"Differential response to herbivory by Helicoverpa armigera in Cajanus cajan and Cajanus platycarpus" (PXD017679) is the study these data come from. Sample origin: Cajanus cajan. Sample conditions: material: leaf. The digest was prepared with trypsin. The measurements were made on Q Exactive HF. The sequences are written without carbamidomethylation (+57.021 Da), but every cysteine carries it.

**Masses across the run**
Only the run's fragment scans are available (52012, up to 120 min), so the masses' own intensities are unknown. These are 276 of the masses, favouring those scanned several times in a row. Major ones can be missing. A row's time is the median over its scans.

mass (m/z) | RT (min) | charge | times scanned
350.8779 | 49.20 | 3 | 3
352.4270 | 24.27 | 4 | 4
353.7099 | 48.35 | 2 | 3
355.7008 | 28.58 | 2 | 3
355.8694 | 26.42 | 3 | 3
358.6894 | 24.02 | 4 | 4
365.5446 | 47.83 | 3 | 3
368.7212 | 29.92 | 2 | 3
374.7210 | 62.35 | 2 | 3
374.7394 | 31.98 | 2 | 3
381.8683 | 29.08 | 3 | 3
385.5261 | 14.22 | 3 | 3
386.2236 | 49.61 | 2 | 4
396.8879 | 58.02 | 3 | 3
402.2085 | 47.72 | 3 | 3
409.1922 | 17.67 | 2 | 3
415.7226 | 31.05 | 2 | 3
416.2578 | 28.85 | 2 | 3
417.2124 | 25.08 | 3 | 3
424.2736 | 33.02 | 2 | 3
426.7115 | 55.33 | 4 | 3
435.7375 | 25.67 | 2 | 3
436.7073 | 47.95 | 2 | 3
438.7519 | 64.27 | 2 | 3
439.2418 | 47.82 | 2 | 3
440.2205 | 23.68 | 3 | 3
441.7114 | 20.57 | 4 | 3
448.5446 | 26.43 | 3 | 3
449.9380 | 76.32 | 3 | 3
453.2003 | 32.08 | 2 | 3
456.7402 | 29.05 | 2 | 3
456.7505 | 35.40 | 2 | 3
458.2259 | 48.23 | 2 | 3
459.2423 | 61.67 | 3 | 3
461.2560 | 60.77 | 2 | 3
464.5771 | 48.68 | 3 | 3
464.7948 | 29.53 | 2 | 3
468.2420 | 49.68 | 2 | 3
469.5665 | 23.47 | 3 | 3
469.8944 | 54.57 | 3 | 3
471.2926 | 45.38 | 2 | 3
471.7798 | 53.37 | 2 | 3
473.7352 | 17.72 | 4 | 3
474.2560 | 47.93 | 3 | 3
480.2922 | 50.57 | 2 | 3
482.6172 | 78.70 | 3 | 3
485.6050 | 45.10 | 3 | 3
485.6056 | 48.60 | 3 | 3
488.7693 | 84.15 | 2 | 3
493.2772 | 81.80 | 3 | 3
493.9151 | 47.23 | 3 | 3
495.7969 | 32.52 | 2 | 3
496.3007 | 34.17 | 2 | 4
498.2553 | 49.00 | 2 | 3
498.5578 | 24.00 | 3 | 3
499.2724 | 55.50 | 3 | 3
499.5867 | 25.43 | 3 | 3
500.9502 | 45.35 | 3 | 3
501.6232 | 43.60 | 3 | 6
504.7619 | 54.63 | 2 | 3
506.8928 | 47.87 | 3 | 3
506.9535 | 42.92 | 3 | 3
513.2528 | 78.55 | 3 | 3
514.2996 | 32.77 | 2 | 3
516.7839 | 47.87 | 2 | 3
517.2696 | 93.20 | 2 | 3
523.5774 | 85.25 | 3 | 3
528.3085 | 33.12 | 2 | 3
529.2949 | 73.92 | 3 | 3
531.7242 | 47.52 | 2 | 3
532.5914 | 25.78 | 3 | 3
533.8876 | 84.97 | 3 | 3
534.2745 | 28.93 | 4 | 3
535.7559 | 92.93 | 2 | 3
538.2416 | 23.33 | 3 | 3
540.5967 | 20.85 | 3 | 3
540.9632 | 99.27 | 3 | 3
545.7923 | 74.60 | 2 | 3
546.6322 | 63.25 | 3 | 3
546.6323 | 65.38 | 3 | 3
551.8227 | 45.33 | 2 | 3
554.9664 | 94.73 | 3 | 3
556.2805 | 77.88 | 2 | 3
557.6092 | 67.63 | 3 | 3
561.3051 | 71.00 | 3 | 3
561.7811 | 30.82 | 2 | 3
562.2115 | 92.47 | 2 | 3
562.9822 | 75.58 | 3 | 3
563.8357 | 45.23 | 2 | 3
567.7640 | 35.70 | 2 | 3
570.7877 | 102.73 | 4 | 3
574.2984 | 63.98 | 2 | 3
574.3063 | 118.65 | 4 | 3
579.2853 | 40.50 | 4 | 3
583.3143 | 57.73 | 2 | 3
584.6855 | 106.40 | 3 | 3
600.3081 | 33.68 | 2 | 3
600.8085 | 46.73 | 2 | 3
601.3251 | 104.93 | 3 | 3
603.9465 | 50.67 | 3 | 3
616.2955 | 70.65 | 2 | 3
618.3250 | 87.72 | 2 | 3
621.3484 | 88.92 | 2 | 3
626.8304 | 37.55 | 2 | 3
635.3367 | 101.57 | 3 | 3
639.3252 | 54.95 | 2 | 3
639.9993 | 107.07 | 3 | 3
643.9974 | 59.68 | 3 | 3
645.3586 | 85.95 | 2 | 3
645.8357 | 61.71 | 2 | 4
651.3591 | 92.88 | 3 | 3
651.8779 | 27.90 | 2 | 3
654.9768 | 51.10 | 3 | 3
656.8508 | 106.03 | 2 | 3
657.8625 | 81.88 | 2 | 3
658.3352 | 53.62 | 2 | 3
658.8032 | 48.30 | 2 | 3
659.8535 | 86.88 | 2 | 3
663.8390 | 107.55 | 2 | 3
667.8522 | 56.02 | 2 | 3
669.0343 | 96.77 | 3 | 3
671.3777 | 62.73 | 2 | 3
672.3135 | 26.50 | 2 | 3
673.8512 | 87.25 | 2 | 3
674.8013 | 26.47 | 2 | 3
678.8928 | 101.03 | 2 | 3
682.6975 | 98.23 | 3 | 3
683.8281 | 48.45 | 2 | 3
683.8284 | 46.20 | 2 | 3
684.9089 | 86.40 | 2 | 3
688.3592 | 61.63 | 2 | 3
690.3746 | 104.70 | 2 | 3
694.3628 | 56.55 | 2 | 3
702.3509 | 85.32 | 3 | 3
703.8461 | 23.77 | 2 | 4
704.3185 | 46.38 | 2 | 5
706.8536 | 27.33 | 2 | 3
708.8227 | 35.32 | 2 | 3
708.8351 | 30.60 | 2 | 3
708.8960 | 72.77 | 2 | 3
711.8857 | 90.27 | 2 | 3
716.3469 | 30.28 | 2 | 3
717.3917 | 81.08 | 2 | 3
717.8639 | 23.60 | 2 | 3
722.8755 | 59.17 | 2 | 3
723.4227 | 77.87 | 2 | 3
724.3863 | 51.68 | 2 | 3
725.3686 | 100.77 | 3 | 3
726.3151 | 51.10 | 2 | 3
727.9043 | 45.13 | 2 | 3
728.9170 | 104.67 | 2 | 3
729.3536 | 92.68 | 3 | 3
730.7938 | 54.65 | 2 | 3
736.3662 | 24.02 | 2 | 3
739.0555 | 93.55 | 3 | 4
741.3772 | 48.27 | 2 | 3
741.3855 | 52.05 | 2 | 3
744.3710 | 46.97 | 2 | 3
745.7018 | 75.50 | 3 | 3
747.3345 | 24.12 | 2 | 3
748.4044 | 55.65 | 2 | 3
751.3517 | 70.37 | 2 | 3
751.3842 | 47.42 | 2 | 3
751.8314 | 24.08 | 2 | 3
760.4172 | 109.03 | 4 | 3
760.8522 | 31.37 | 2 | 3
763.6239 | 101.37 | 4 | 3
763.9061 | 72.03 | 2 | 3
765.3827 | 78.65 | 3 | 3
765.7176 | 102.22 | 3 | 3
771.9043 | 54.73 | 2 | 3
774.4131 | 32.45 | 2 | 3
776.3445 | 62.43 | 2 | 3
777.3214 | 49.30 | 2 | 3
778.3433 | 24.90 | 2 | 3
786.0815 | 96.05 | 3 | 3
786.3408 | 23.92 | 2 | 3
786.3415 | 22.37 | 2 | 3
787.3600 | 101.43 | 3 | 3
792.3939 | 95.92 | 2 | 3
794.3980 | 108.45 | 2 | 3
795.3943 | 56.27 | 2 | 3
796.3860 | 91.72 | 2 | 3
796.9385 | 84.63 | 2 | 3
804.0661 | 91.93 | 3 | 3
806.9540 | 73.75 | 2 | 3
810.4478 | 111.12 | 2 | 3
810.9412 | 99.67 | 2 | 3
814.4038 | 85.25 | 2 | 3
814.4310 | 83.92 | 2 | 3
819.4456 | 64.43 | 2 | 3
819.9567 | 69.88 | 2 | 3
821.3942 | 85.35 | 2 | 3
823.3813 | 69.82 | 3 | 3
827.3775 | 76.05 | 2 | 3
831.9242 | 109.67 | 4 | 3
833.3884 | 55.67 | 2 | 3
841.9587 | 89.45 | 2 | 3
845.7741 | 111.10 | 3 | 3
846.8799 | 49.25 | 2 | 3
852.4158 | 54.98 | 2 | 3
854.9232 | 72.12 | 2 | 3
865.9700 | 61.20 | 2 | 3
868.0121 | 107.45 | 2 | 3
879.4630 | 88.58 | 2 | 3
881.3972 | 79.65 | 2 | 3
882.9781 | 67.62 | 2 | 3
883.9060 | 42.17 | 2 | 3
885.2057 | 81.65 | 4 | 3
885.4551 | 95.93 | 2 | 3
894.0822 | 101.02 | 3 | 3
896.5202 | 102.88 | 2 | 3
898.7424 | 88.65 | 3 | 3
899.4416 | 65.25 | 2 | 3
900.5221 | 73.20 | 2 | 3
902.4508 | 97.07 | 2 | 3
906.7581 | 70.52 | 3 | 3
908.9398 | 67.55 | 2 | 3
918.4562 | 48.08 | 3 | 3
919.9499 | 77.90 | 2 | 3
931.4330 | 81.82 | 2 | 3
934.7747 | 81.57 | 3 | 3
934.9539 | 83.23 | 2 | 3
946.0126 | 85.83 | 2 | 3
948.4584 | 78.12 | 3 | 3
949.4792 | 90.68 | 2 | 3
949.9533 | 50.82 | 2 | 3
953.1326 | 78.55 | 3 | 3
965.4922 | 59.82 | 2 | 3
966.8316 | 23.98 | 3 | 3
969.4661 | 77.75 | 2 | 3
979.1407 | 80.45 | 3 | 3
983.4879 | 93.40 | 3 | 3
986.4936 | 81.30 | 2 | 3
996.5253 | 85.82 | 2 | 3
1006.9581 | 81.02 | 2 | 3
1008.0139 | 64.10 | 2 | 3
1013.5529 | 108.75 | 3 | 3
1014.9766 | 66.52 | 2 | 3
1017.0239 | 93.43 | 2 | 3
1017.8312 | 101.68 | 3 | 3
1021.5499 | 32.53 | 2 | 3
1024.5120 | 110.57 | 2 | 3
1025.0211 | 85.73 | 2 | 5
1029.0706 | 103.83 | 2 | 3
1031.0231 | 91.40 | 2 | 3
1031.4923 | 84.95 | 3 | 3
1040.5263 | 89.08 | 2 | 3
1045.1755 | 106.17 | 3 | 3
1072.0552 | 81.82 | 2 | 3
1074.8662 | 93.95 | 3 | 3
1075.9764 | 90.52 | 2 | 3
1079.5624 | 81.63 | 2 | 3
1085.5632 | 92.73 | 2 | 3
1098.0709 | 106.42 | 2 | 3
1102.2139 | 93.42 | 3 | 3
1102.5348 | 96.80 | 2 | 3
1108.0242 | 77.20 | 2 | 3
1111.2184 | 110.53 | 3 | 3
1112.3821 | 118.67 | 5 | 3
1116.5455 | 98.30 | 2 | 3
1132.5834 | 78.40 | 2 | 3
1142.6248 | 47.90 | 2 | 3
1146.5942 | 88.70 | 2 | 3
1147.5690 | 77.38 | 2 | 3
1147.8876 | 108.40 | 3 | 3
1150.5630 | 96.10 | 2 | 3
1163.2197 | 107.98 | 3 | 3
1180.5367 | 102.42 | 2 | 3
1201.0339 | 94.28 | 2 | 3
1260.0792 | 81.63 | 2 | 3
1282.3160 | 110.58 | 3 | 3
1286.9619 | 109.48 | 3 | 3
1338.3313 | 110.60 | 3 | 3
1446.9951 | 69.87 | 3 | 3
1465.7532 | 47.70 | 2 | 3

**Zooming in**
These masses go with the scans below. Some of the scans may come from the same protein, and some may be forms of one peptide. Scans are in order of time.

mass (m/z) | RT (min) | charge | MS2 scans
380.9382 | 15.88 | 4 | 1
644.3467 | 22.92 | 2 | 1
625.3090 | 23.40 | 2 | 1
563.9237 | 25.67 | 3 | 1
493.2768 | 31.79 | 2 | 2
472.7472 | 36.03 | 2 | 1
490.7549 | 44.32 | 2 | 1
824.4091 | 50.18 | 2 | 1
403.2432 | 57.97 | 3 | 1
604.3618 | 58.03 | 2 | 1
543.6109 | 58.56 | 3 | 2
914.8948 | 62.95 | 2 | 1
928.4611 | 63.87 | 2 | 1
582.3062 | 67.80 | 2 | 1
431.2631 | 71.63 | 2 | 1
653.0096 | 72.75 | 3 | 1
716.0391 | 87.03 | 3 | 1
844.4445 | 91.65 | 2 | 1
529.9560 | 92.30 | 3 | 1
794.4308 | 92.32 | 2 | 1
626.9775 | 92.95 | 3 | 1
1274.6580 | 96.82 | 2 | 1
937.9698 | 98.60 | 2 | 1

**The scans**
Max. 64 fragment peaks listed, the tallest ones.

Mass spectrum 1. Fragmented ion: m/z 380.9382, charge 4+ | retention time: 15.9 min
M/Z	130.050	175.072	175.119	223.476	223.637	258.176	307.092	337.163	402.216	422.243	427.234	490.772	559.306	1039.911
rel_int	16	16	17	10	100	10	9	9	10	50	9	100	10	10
Peptide matches: {"DSNSHHAQEALRR": 0.99}
From: 60S ribosomal protein L10 (KK1_044658, A0A151QVN0)
Annotated peaks: 175.072 a(2), 175.119 y(1), 258.176 y(4)²⁺, 337.163 HAQ internal, 402.216 y(10)³⁺, 422.243 y(7)²⁺, 490.772 y(8)²⁺, 559.306 y(9)²⁺

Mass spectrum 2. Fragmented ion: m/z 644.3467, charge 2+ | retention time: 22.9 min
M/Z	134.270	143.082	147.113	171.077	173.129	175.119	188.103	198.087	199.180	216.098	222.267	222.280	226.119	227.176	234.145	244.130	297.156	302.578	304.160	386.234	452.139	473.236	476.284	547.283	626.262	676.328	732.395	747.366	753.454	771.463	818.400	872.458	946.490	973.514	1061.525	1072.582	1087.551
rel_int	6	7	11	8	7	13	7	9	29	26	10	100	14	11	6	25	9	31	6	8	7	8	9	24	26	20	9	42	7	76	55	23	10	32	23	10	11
Peptide matches: {"LLDKAAEGQQSK": 0.99}
From: Cell division protein ftsZ (KK1_014937, A0A151SXQ4)
Annotated peaks: 147.113 y(1), 199.180 a(2), 227.176 b(2), 234.145 y(2), 473.236 y(4)-NH3, 547.283 y(5), 676.328 y(6), 747.366 y(7), 818.400 y(8), 946.490 y(9), 1061.525 y(10)

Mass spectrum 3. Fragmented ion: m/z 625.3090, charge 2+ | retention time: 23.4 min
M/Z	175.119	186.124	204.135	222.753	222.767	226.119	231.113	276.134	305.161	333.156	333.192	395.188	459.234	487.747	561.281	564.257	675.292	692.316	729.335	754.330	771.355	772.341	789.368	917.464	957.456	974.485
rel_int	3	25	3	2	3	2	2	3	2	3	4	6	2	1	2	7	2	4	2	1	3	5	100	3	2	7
Peptide matches: {"GAFGKPQGTCAR": 0.99}
From: 60S ribosomal protein L10 (KK1_044658, A0A151QVN0)
Annotated peaks: 175.119 y(1), 186.124 GK internal, 226.119 PQ internal, 276.134 b(3), 305.161 a(4), 333.156 b(4), 333.192 FGK internal, 395.188 y(7)²⁺, 459.234 y(8)²⁺, 487.747 y(9)²⁺, 561.281 y(10)²⁺, 564.257 y(5), 675.292 y(6)-NH3, 692.316 y(6), 771.355 y(7)-H2O, 772.341 y(7)-NH3, 789.368 y(7), 917.464 y(8), 957.456 y(9)-NH3, 974.485 y(9)

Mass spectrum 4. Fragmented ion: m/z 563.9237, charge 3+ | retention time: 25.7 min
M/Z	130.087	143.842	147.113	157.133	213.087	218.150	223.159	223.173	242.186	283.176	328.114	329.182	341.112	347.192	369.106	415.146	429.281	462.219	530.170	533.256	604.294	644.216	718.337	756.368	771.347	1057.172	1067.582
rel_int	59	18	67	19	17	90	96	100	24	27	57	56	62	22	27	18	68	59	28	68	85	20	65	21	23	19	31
Peptide matches: {"KLPDDSDNSNAADEAK": 0.99}
From: SUMO-activating enzyme subunit (KK1_036923, A0A151RGP3)
Annotated peaks: 130.087 y(1)-NH3, 147.113 y(1), 213.087 PD internal, 218.150 y(2), 242.186 b(2), 328.114 PDD internal, 329.182 y(3)-H2O, 347.192 y(3), 415.146 PDDS internal, 462.219 y(4), 530.170 PDDSD internal, 533.256 y(5), 604.294 y(6), 644.216 PDDSDN internal, 718.337 y(7), 771.347 b(7)

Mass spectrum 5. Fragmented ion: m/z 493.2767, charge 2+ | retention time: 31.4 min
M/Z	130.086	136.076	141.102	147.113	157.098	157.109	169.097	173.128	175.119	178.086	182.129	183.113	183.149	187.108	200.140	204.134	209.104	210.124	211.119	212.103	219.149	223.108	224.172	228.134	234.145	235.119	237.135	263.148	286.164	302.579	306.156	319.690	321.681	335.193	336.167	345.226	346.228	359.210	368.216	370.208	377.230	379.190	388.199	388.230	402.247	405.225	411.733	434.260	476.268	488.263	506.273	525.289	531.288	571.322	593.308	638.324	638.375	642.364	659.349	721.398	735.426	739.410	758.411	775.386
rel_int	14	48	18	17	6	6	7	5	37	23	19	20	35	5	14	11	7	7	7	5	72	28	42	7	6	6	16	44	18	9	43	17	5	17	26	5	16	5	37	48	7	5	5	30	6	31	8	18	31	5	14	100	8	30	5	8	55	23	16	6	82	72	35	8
Peptide matches: {"VFPAHVTSK": 0.98}
From: Vesicle-fusing ATPase (KK1_020505, A0A151UAB9)
Annotated peaks: 130.086 y(1)-NH3, 147.113 y(1), 219.149 a(2), 234.145 y(2), 286.164 y(5)²⁺, 306.156 PAH internal, 321.681 y(6)²⁺, 335.193 y(3), 370.208 y(7)²⁺, 405.225 PAHV internal, 434.260 y(4), 506.273 PAHVT internal, 571.322 y(5), 593.308 PAHVTS internal, 642.364 y(6), 721.398 y(7)-H2O, 739.410 y(7)

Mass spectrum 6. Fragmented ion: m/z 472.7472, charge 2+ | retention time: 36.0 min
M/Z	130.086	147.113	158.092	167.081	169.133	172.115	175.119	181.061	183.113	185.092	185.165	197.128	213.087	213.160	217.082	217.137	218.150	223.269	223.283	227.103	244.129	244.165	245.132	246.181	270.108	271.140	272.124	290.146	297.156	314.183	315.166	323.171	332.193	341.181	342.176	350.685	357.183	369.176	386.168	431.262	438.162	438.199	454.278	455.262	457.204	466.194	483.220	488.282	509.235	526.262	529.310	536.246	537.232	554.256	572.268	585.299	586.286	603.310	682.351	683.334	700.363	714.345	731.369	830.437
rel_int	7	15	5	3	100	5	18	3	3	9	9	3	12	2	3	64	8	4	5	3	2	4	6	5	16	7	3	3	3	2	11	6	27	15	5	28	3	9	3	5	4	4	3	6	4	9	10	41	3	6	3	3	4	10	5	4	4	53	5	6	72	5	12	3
Peptide matches: {"IMPDGVNAK": 0.99}
From: 60S ribosomal protein L10 (KK1_044658, A0A151QVN0)
Annotated peaks: 130.086 y(1)-NH3, 147.113 y(1), 185.092 PD-CO internal, 213.087 PD internal, 217.137 a(2), 218.150 y(2), 245.132 b(2), 270.108 PDG internal, 271.140 GVN internal, 272.124 DGV internal, 314.183 y(3)-H2O, 315.166 y(3)-NH3, 332.193 y(3), 342.176 GVNA internal, 350.685 y(7)²⁺, 369.176 PDGV internal, 386.168 DGVN internal, 431.262 y(4), 483.220 PDGVN internal, 488.282 y(5), 554.256 PDGVNA internal, 585.299 y(6)-H2O, 586.286 y(6)-NH3, 603.310 y(6), 682.351 y(7)-H2O, 683.334 y(7)-NH3, 700.363 y(7)

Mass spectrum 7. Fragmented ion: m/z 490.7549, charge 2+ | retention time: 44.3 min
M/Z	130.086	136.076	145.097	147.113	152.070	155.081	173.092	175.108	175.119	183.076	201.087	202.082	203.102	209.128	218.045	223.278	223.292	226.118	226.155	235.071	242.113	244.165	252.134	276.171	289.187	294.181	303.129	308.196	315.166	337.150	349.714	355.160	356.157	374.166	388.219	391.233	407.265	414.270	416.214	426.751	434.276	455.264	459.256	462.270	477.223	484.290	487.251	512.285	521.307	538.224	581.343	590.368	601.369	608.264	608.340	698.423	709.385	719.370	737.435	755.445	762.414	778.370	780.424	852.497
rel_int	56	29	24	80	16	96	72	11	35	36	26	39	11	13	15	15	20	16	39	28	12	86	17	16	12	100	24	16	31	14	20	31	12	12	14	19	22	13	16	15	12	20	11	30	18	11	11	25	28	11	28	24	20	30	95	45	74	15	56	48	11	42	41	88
Peptide matches: {"EAATSNIFK": 0.99}
From: Vesicle-fusing ATPase (KK1_020505, A0A151UAB9)
Annotated peaks: 130.086 y(1)-NH3, 147.113 y(1), 173.092 a(2), 183.076 b(2)-H2O, 201.087 b(2), 276.171 y(2)-H2O, 294.181 y(2), 303.129 TSN internal, 315.166 SNI internal, 355.160 b(4)-H2O, 374.166 ATSN internal, 407.265 y(3), 416.214 TSNI internal, 521.307 y(4), 608.340 y(5), 709.385 y(6), 762.414 y(7)-H2O, 780.424 y(7)
Probably co-isolated: KPGPPIFPK (2+, m/z 490.80): 226.155 b(2), 244.165 y(2), 391.233 y(3), 590.368 b(6), 601.369 y(5), 698.423 y(6), 737.435 b(7), 755.445 y(7), 852.497 y(8)

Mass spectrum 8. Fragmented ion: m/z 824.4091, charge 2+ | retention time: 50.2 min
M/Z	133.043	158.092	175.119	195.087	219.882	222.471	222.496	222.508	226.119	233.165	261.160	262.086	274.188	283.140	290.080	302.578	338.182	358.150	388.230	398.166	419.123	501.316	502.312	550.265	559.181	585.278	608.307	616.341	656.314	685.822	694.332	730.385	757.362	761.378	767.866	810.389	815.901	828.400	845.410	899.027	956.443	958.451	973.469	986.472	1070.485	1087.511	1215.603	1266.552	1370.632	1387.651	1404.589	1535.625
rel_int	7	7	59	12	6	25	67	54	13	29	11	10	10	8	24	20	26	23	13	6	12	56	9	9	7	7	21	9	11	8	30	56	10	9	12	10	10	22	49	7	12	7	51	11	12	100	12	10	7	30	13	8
Peptide matches: {"LFGDKNQDNDLNVR": 0.99}
From: SUMO-activating enzyme subunit (KK1_036923, A0A151RGP3)
Annotated peaks: 158.092 y(1)-NH3, 175.119 y(1), 233.165 a(2), 261.160 b(2), 274.188 y(2), 388.230 y(3), 501.316 y(4), 608.307 y(10)²⁺, 616.341 y(5), 685.822 y(12)-NH3²⁺, 694.332 y(12)²⁺, 730.385 y(6), 767.866 y(13)²⁺, 815.901 parent-NH3²⁺, 845.410 y(7), 956.443 y(8)-NH3, 973.469 y(8), 1070.485 y(9)-NH3, 1087.511 y(9), 1215.603 y(10), 1370.632 y(12)-NH3, 1387.651 y(12)

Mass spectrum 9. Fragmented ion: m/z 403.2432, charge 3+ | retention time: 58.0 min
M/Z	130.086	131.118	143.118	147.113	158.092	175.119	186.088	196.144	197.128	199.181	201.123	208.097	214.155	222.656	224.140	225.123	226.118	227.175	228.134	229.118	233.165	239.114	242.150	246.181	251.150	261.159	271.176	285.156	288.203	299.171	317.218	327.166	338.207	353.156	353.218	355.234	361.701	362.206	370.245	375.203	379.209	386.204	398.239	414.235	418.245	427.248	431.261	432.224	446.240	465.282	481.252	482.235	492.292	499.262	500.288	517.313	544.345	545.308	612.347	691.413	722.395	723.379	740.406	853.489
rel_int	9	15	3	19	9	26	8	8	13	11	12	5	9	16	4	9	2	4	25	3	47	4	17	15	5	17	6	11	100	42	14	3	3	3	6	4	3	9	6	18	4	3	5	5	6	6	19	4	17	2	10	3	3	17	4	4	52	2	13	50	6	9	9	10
Peptide matches: {"LQILQIHTNK": 0.99}
From: Vesicle-fusing ATPase (KK1_020505, A0A151UAB9)
Annotated peaks: 130.086 y(1)-NH3, 147.113 y(1), 214.155 a(2), 224.140 b(2)-H2O, 225.123 b(2)-NH3, 242.150 b(2), 261.159 y(2), 338.207 b(3)-NH3, 353.156 HTN internal, 355.234 b(3), 361.701 y(6)-H2O²⁺, 362.206 y(3), 379.209 QIH internal, 418.245 y(7)-H2O²⁺, 427.248 y(7)²⁺, 465.282 b(8)-H2O²⁺, 481.252 y(4)-H2O, 482.235 y(4)-NH3, 492.292 LQIH internal, 499.262 y(4), 612.347 y(5), 722.395 y(6)-H2O, 723.379 y(6)-NH3, 740.406 y(6), 853.489 y(7)

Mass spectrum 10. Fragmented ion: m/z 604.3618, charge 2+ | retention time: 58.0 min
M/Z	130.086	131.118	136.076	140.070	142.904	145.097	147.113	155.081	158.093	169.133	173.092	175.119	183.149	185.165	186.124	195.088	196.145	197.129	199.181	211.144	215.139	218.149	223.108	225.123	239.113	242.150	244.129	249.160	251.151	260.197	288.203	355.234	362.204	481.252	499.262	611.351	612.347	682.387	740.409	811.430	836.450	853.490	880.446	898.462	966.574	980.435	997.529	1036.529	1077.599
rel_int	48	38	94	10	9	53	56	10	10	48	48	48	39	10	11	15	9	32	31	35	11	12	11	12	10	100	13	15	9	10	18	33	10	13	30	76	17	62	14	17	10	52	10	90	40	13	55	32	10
The same neutral mass as scan 9, at another charge and at about the same time. The peaks in common include scan 9's b(2), b(3), y(1), y(3), y(4), y(5), y(6) and y(7).
Peptide matches: {"LQILQIHTNK": 0.99}
From: Vesicle-fusing ATPase (KK1_020505, A0A151UAB9)
Annotated peaks: 130.086 y(1)-NH3, 147.113 y(1), 225.123 b(2)-NH3, 242.150 b(2), 244.129 y(2)-NH3, 355.234 b(3), 362.204 y(3), 481.252 y(4)-H2O, 499.262 y(4), 612.347 y(5), 740.409 y(6), 853.490 y(7), 966.574 y(8), 1077.599 y(9)-NH3

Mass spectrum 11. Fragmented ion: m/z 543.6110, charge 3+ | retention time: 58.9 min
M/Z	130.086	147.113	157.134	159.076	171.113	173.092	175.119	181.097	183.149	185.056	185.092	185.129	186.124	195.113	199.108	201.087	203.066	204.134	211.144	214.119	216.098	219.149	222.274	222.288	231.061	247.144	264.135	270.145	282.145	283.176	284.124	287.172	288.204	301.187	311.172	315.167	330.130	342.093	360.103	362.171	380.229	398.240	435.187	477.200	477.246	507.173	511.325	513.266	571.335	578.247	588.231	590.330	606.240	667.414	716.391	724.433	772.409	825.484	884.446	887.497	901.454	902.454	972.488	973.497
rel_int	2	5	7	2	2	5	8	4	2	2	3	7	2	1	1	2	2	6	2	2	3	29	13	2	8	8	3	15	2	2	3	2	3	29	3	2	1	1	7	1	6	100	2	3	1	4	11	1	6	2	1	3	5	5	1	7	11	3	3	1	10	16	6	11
Peptide matches: none found

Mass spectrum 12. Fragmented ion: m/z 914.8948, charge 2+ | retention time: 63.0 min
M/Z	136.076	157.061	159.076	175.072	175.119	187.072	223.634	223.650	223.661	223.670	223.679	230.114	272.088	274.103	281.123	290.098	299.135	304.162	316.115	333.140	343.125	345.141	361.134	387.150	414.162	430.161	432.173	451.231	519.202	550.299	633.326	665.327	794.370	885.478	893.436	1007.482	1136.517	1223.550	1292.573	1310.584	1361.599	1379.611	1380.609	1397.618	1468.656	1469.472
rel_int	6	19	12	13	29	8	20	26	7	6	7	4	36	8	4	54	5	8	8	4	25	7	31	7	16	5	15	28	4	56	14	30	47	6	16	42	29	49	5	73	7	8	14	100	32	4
Peptide matches: {"SSDAASSSENVEDVFER": 0.99}
From: SUMO-activating enzyme subunit (KK1_036923, A0A151RGP3)
Annotated peaks: 157.061 b(2)-H2O, 159.076 AS internal, 175.072 b(2), 175.119 y(1), 187.072 DA internal, 230.114 AAS internal, 272.088 b(3)-H2O, 274.103 SDA internal, 290.098 b(3), 304.162 y(2), 333.140 a(4), 343.125 b(4)-H2O, 345.141 SDAA internal, 361.134 b(4), 414.162 b(5)-H2O, 432.173 b(5), 451.231 y(3), 519.202 b(6), 550.299 y(4), 665.327 y(5), 794.370 y(6), 893.436 y(7), 1007.482 y(8), 1136.517 y(9), 1223.550 y(10), 1292.573 y(11)-H2O, 1310.584 y(11), 1379.611 y(12)-H2O, 1397.618 y(12), 1468.656 y(13)

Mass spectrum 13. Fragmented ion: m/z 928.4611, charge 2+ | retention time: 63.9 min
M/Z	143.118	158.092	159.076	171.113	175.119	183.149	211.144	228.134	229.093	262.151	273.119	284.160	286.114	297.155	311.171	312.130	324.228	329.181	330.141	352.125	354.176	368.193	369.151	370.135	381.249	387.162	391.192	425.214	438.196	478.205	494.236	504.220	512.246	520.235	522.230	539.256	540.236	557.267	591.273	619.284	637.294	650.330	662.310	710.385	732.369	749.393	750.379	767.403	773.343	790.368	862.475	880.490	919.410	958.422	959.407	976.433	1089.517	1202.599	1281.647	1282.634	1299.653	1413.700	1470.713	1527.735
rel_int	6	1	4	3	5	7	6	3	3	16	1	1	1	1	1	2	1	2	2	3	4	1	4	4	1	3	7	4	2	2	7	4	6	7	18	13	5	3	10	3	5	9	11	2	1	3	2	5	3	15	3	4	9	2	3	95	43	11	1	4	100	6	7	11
Peptide matches: {"GLGTGGNPLLGEQAAEESR": 0.99}
From: Cell division protein ftsZ (KK1_014937, A0A151SXQ4)
Annotated peaks: 143.118 a(2), 158.092 y(1)-NH3, 159.076 GT internal, 171.113 b(2), 175.119 y(1), 183.149 PL-CO internal, 211.144 PL internal, 228.134 b(3), 229.093 GGN internal, 262.151 y(2), 273.119 GTGG internal, 311.171 b(4)-H2O, 324.228 PLL internal, 329.181 b(4), 330.141 TGGN internal, 368.193 b(5)-H2O, 381.249 PLLG internal, 391.192 y(3), 425.214 b(6)-H2O, 520.235 y(4), 539.256 b(7)-H2O, 540.236 b(7)-NH3, 557.267 b(7), 591.273 y(5), 637.294 b(8)-NH3, 650.330 y(12)²⁺, 662.310 y(6), 749.393 b(9)-H2O, 750.379 b(9)-NH3, 767.403 b(9), 773.343 y(7)-NH3, 790.368 y(7), 862.475 b(10)-H2O, 880.490 b(10), 919.410 y(8), 958.422 y(9)-H2O, 959.407 y(9)-NH3, 976.433 y(9), 1089.517 y(10), 1202.599 y(11), 1281.647 y(12)-H2O, 1282.634 y(12)-NH3, 1299.653 y(12), 1413.700 y(13), 1470.713 y(14), 1527.735 y(15)

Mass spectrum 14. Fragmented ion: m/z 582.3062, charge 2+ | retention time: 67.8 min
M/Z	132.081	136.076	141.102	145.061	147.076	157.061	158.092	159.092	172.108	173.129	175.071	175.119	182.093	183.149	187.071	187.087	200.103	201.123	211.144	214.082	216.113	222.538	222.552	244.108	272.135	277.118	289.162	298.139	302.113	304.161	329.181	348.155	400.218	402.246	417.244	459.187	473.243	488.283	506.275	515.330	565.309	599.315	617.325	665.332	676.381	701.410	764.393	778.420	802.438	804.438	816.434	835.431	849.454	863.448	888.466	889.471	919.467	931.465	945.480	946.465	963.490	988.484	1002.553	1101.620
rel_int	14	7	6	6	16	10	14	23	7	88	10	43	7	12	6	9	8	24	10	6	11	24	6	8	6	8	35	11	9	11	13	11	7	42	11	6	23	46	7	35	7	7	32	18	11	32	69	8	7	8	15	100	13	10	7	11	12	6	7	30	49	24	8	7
Peptide matches: {"SLQAFEAIER": 0.99}
From: Cell division protein ftsZ (KK1_014937, A0A151SXQ4)
Annotated peaks: 158.092 y(1)-NH3, 172.108 QA-CO internal, 173.129 a(2), 175.119 y(1), 200.103 QA internal, 201.123 b(2), 277.118 FE internal, 304.161 y(2), 329.181 b(3), 348.155 AFE internal, 400.218 b(4), 417.244 y(3), 473.243 y(8)-H2O²⁺, 488.283 y(4), 599.315 y(5)-H2O, 617.325 y(5), 764.393 y(6), 835.431 y(7), 945.480 y(8)-H2O, 946.465 y(8)-NH3, 963.490 y(8)

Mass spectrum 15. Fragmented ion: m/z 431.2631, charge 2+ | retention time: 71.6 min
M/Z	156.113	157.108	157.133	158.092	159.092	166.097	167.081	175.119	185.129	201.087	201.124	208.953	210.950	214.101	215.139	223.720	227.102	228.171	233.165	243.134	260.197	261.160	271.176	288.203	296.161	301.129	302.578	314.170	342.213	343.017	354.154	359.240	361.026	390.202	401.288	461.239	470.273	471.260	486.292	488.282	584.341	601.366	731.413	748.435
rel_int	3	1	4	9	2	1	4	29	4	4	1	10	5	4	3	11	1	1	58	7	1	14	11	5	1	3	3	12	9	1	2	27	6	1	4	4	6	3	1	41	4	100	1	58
Peptide matches: {"IFIEALR": 0.98}
From: SUMO-activating enzyme subunit (KK1_036923, A0A151RGP3)
Annotated peaks: 157.108 y(1)-H2O, 157.133 AL-CO internal, 158.092 y(1)-NH3, 175.119 y(1), 185.129 AL internal, 201.087 EA internal, 215.139 IE-CO internal, 233.165 a(2), 243.134 IE internal, 261.160 b(2), 271.176 y(2)-NH3, 288.203 y(2), 296.161 IEA-H2O internal, 314.170 IEA internal, 342.213 y(3)-NH3, 359.240 y(3), 390.202 FIE internal, 461.239 FIEA internal, 470.273 y(4)-H2O, 471.260 y(4)-NH3, 488.282 y(4), 584.341 y(5)-NH3, 601.366 y(5), 731.413 y(6)-NH3, 748.435 y(6)

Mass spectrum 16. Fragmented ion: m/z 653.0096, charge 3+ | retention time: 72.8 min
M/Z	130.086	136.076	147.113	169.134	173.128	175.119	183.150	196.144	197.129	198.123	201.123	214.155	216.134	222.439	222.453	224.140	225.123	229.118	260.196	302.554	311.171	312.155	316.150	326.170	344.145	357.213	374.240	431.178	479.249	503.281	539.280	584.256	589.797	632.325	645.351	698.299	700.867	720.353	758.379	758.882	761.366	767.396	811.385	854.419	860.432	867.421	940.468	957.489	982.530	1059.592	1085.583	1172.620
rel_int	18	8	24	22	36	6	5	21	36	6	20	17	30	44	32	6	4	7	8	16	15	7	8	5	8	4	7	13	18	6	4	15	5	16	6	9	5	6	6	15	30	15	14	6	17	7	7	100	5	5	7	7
Peptide matches: {"QLSLDDLSKPVEEENIK": 0.99}
From: Vesicle-fusing ATPase (KK1_020505, A0A151UAB9)
Annotated peaks: 130.086 y(1)-NH3, 147.113 y(1), 169.134 PV-CO internal, 173.128 LS-CO internal, 197.129 PV internal, 198.123 SK-H2O internal, 201.123 LS internal, 214.155 a(2), 216.134 SK internal, 224.140 b(2)-H2O, 225.123 b(2)-NH3, 229.118 LD internal, 260.196 y(2), 311.171 b(3)-H2O, 312.155 b(3)-NH3, 316.150 SLD internal, 326.170 PVE internal, 344.145 LDD internal, 357.213 y(3)-NH3, 374.240 y(3), 431.178 SLDD internal, 479.249 y(8)²⁺, 503.281 y(4), 539.280 b(5)-H2O, 584.256 PVEEE internal, 632.325 y(5), 698.299 PVEEEN internal, 700.867 y(12)²⁺, 758.379 y(13)²⁺, 761.366 y(6), 767.396 b(7)-H2O, 854.419 b(8)-H2O, 860.432 y(7), 940.468 y(8)-NH3, 957.489 y(8), 982.530 b(9)-H2O, 1085.583 y(9), 1172.620 y(10)

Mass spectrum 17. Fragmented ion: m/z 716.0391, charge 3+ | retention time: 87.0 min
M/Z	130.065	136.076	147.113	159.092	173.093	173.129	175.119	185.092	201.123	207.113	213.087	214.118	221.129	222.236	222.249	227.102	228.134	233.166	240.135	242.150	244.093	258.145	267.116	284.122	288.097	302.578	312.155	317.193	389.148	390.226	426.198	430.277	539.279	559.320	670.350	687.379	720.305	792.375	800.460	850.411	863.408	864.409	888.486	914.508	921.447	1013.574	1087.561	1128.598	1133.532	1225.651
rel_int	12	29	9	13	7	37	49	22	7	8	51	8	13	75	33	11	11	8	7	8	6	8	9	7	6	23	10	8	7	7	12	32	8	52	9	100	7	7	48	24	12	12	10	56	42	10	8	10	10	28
Peptide matches: {"MKENSFLAPDVNLQELAAR": 0.99}
From: Vesicle-fusing ATPase (KK1_020505, A0A151UAB9)
Annotated peaks: 175.119 y(1), 185.092 PD-CO internal, 213.087 PD internal, 214.118 VN internal, 228.134 NL internal, 240.135 KE-H2O internal, 242.150 LQ internal, 244.093 EN internal, 258.145 KE internal, 284.122 APD internal, 312.155 PDV internal, 317.193 y(3), 426.198 PDVN internal, 430.277 y(4), 539.279 PDVNL internal, 559.320 y(5), 670.350 y(6)-NH3, 687.379 y(6), 720.305 b(6)-NH3, 800.460 y(7), 850.411 b(7), 914.508 y(8), 921.447 b(8), 1013.574 y(9), 1128.598 y(10), 1133.532 b(10), 1225.651 y(11)

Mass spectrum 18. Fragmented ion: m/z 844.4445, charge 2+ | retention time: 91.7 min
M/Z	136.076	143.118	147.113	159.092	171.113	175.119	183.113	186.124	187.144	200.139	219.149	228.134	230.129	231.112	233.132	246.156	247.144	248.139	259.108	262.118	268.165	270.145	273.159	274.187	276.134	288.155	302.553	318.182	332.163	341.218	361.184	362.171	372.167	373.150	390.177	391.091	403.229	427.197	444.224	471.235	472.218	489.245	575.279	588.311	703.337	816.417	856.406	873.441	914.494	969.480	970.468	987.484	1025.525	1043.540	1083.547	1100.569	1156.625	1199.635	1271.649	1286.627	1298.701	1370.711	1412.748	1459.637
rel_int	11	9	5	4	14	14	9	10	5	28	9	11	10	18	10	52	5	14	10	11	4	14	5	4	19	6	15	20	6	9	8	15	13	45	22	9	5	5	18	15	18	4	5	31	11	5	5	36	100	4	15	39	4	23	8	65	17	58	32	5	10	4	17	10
Peptide matches: {"QFNVVLNGLDNLDAR": 0.99}
From: SUMO-activating enzyme subunit (KK1_036923, A0A151RGP3)
Annotated peaks: 143.118 GL-CO internal, 171.113 GL internal, 175.119 y(1), 200.139 LN-CO internal, 228.134 LN internal, 246.156 y(2), 248.139 a(2), 259.108 b(2)-NH3, 262.118 FN internal, 276.134 b(2), 361.184 y(3), 372.167 b(3)-H2O, 373.150 b(3)-NH3, 390.177 b(3), 471.235 b(4)-H2O, 472.218 b(4)-NH3, 489.245 b(4), 588.311 b(5), 703.337 y(6), 816.417 y(7), 873.441 y(8), 969.480 y(9)-H2O, 987.484 y(9), 1083.547 b(10)-NH3, 1100.569 b(10), 1199.635 y(11), 1298.701 y(12), 1412.748 y(13)

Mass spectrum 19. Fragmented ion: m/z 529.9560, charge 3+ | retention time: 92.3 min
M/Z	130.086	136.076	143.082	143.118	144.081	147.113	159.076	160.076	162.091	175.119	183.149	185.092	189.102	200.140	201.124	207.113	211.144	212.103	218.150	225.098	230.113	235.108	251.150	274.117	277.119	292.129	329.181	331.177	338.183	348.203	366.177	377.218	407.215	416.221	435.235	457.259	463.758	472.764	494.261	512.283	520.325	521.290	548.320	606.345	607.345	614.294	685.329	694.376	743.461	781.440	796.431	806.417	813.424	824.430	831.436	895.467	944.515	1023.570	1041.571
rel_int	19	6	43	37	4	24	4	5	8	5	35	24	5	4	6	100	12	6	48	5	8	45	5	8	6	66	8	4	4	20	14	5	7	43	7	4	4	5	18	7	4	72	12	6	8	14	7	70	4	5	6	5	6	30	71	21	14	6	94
Peptide matches: {"AASFGIPLHSLFEAK": 0.99}
From: SUMO-activating enzyme subunit (KK1_036923, A0A151RGP3)
Annotated peaks: 130.086 y(1)-NH3, 143.082 b(2), 147.113 y(1), 159.076 AS internal, 183.149 IP-CO internal, 200.140 y(2)-H2O, 201.124 y(2)-NH3, 207.113 SF-CO internal, 211.144 IP internal, 212.103 b(3)-H2O, 218.150 y(2), 225.098 HS internal, 230.113 b(3), 235.108 SF internal, 251.150 LH internal, 274.117 SFG-H2O internal, 277.119 FE internal, 292.129 SFG internal, 329.181 y(3)-H2O, 338.183 LHS internal, 348.203 PLH internal, 407.215 y(7)-H2O²⁺, 416.221 y(7)²⁺, 435.235 PLHS internal, 463.758 y(8)-H2O²⁺, 472.764 y(8)²⁺, 494.261 y(4), 512.283 y(9)-H2O²⁺, 521.290 y(9)²⁺, 548.320 PLHSL internal, 606.345 y(11)²⁺, 607.345 y(5), 694.376 y(6), 813.424 y(7)-H2O, 831.436 y(7), 944.515 y(8), 1023.570 y(9)-H2O, 1041.571 y(9)

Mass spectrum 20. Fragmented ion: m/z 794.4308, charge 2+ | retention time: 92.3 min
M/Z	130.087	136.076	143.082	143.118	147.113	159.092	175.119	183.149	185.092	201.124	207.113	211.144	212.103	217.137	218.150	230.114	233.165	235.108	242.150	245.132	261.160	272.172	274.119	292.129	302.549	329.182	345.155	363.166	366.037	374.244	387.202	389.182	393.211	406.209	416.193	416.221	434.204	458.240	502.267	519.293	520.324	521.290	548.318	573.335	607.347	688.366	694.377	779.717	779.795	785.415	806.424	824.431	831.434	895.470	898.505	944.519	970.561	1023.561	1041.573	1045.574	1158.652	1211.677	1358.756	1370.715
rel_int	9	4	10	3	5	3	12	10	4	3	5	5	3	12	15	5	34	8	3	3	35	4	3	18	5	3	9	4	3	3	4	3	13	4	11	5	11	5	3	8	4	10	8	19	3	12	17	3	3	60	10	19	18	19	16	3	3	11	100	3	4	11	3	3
The same neutral mass as scan 19, at another charge and at about the same time. The peaks in common include that scan's y(2), y(5), y(6), y(7), y(7)²⁺, y(8), y(9) and y(9)²⁺.
Peptide matches: {"AASFGIPLHSLFEAK": 0.99}
From: SUMO-activating enzyme subunit (KK1_036923, A0A151RGP3)
Annotated peaks: 130.087 y(1)-NH3, 143.082 b(2), 147.113 y(1), 183.149 IP-CO internal, 201.124 y(2)-NH3, 207.113 SF-CO internal, 211.144 IP internal, 212.103 b(3)-H2O, 218.150 y(2), 230.114 b(3), 233.165 LF-CO internal, 235.108 SF internal, 261.160 LF internal, 274.119 SFG-H2O internal, 292.129 SFG internal, 329.182 y(3)-H2O, 363.166 ASFG internal, 406.209 a(5), 416.193 b(5)-H2O, 416.221 y(7)²⁺, 434.204 b(5), 521.290 y(9)²⁺, 548.318 PLHSL internal, 607.347 y(5), 694.377 y(6), 831.434 y(7), 944.519 y(8), 1023.561 y(9)-H2O, 1041.573 y(9), 1211.677 y(11), 1358.756 y(12), 1370.715 b(13)

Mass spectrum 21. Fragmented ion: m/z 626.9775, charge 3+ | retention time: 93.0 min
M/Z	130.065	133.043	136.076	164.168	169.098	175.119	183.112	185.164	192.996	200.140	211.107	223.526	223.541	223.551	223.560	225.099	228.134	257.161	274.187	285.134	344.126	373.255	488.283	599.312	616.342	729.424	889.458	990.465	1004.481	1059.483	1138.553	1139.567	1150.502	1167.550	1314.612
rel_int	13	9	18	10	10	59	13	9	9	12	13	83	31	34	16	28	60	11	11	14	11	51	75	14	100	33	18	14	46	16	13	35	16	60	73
Peptide matches: {"INISHFYDCLQDVVR": 0.99}
From: Vesicle-fusing ATPase (KK1_020505, A0A151UAB9)
Annotated peaks: 133.043 immonium C(cam), 136.076 immonium Y, 175.119 y(1), 200.140 a(2), 211.107 b(2)-NH3, 225.099 SH internal, 228.134 b(2), 257.161 y(2)-NH3, 274.187 y(2), 285.134 HF internal, 373.255 y(3), 488.283 y(4), 599.312 y(5)-NH3, 616.342 y(5), 729.424 y(6), 889.458 y(7), 990.465 b(8), 1004.481 y(8), 1150.502 b(9), 1167.550 y(9), 1314.612 y(10)

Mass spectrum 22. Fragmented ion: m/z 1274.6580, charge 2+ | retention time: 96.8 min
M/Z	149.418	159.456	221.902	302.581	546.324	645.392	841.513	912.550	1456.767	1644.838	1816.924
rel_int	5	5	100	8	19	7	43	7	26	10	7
Peptide matches: {"GSDLVFITAGMGGGTGSGAAPVVAQISK": 0.90}
From: Cell division protein ftsZ (KK1_014937, A0A151SXQ4)
Annotated peaks: 546.324 y(5), 645.392 y(6), 841.513 y(8), 912.550 y(9), 1456.767 y(17), 1644.838 y(19), 1816.924 y(21)

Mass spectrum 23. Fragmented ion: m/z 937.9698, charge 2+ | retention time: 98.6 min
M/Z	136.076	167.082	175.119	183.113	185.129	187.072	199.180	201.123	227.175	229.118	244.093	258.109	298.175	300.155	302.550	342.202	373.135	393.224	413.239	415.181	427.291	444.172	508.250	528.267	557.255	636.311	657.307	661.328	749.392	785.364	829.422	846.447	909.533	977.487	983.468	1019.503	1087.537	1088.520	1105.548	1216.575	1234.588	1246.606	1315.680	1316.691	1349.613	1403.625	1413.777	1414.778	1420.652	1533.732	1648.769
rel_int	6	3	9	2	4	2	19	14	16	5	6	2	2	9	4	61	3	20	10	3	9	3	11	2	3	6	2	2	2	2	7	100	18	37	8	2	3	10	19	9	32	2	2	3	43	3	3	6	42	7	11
Peptide matches: {"LLDIADEQMPLQDAFR": 0.99}
From: Cell division protein ftsZ (KK1_014937, A0A151SXQ4)
Annotated peaks: 175.119 y(1), 185.129 IA internal, 187.072 AD internal, 199.180 a(2), 201.123 LD-CO internal, 227.175 b(2), 229.118 LD internal, 244.093 QD internal, 258.109 EQ internal, 300.155 DIA internal, 342.202 b(3), 373.135 DEQ internal, 393.224 y(3), 413.239 LDIA internal, 415.181 DIAD internal, 444.172 ADEQ internal, 508.250 y(4), 636.311 y(5), 749.392 y(6), 829.422 y(7)-NH3, 846.447 y(7), 977.487 y(8), 1087.537 y(9)-H2O, 1088.520 y(9)-NH3, 1105.548 y(9), 1216.575 y(10)-H2O, 1234.588 y(10), 1349.613 y(11), 1403.625 y(12)-NH3, 1420.652 y(12), 1533.732 y(13), 1648.769 y(14)

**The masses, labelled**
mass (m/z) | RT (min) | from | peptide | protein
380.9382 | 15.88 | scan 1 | DSNSHHAQEALRR | 60S ribosomal protein L10 (A0A151QVN0)
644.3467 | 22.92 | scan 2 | LLDKAAEGQQSK | Cell division protein ftsZ (A0A151SXQ4)
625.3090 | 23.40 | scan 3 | GAFGKPQGTCAR | 60S ribosomal protein L10 (A0A151QVN0)
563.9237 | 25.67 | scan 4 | KLPDDSDNSNAADEAK | SUMO-activating enzyme subunit (A0A151RGP3)
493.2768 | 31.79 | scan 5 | VFPAHVTSK | Vesicle-fusing ATPase (A0A151UAB9)
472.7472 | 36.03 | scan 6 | IMPDGVNAK | 60S ribosomal protein L10 (A0A151QVN0)
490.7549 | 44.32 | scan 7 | EAATSNIFK | Vesicle-fusing ATPase (A0A151UAB9)
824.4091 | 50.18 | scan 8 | LFGDKNQDNDLNVR | SUMO-activating enzyme subunit (A0A151RGP3)
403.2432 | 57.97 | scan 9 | LQILQIHTNK | Vesicle-fusing ATPase (A0A151UAB9)
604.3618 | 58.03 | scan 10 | LQILQIHTNK | Vesicle-fusing ATPase (A0A151UAB9)
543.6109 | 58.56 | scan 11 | unlabelled | -
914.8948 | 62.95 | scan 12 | SSDAASSSENVEDVFER | SUMO-activating enzyme subunit (A0A151RGP3)
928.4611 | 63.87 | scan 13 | GLGTGGNPLLGEQAAEESR | Cell division protein ftsZ (A0A151SXQ4)
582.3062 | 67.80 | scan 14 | SLQAFEAIER | Cell division protein ftsZ (A0A151SXQ4)
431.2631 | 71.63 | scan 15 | IFIEALR | SUMO-activating enzyme subunit (A0A151RGP3)
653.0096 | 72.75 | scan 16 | QLSLDDLSKPVEEENIK | Vesicle-fusing ATPase (A0A151UAB9)
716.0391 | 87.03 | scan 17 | MKENSFLAPDVNLQELAAR | Vesicle-fusing ATPase (A0A151UAB9)
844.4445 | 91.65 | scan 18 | QFNVVLNGLDNLDAR | SUMO-activating enzyme subunit (A0A151RGP3)
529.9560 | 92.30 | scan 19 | AASFGIPLHSLFEAK | SUMO-activating enzyme subunit (A0A151RGP3)
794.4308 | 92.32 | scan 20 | AASFGIPLHSLFEAK | SUMO-activating enzyme subunit (A0A151RGP3)
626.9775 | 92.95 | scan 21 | INISHFYDCLQDVVR | Vesicle-fusing ATPase (A0A151UAB9)
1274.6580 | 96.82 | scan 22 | GSDLVFITAGMGGGTGSGAAPVVAQISK | Cell division protein ftsZ (A0A151SXQ4)
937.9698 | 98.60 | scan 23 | LLDIADEQMPLQDAFR | Cell division protein ftsZ (A0A151SXQ4)

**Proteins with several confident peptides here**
- Scans 1, 3 and 6: 3 peptides of 60S ribosomal protein L10 (KK1_044658, A0A151QVN0). These scans cover residues 121-132, 146-158 and 194-202 of its 226 residues.
- Scans 2, 13, 14, 22 and 23: 5 peptides of Cell division protein ftsZ (KK1_014937, A0A151SXQ4). These scans cover residues 113-131, 140-167, 189-198, 214-229 and 377-388 of its 410 residues.
- Scans 4, 8, 12, 15, 18, 19 and 20: 6 peptides of SUMO-activating enzyme subunit (KK1_036923, A0A151RGP3). These scans cover residues 100-114, 189-219, 312-318, 352-366 and 589-604 of its 634 residues.
- Scans 5, 7, 9, 10, 16, 17 and 21: 6 peptides of Vesicle-fusing ATPase (KK1_020505, A0A151UAB9). These scans cover residues 188-196, 226-234, 391-419, 443-459 and 715-729 of its 730 residues.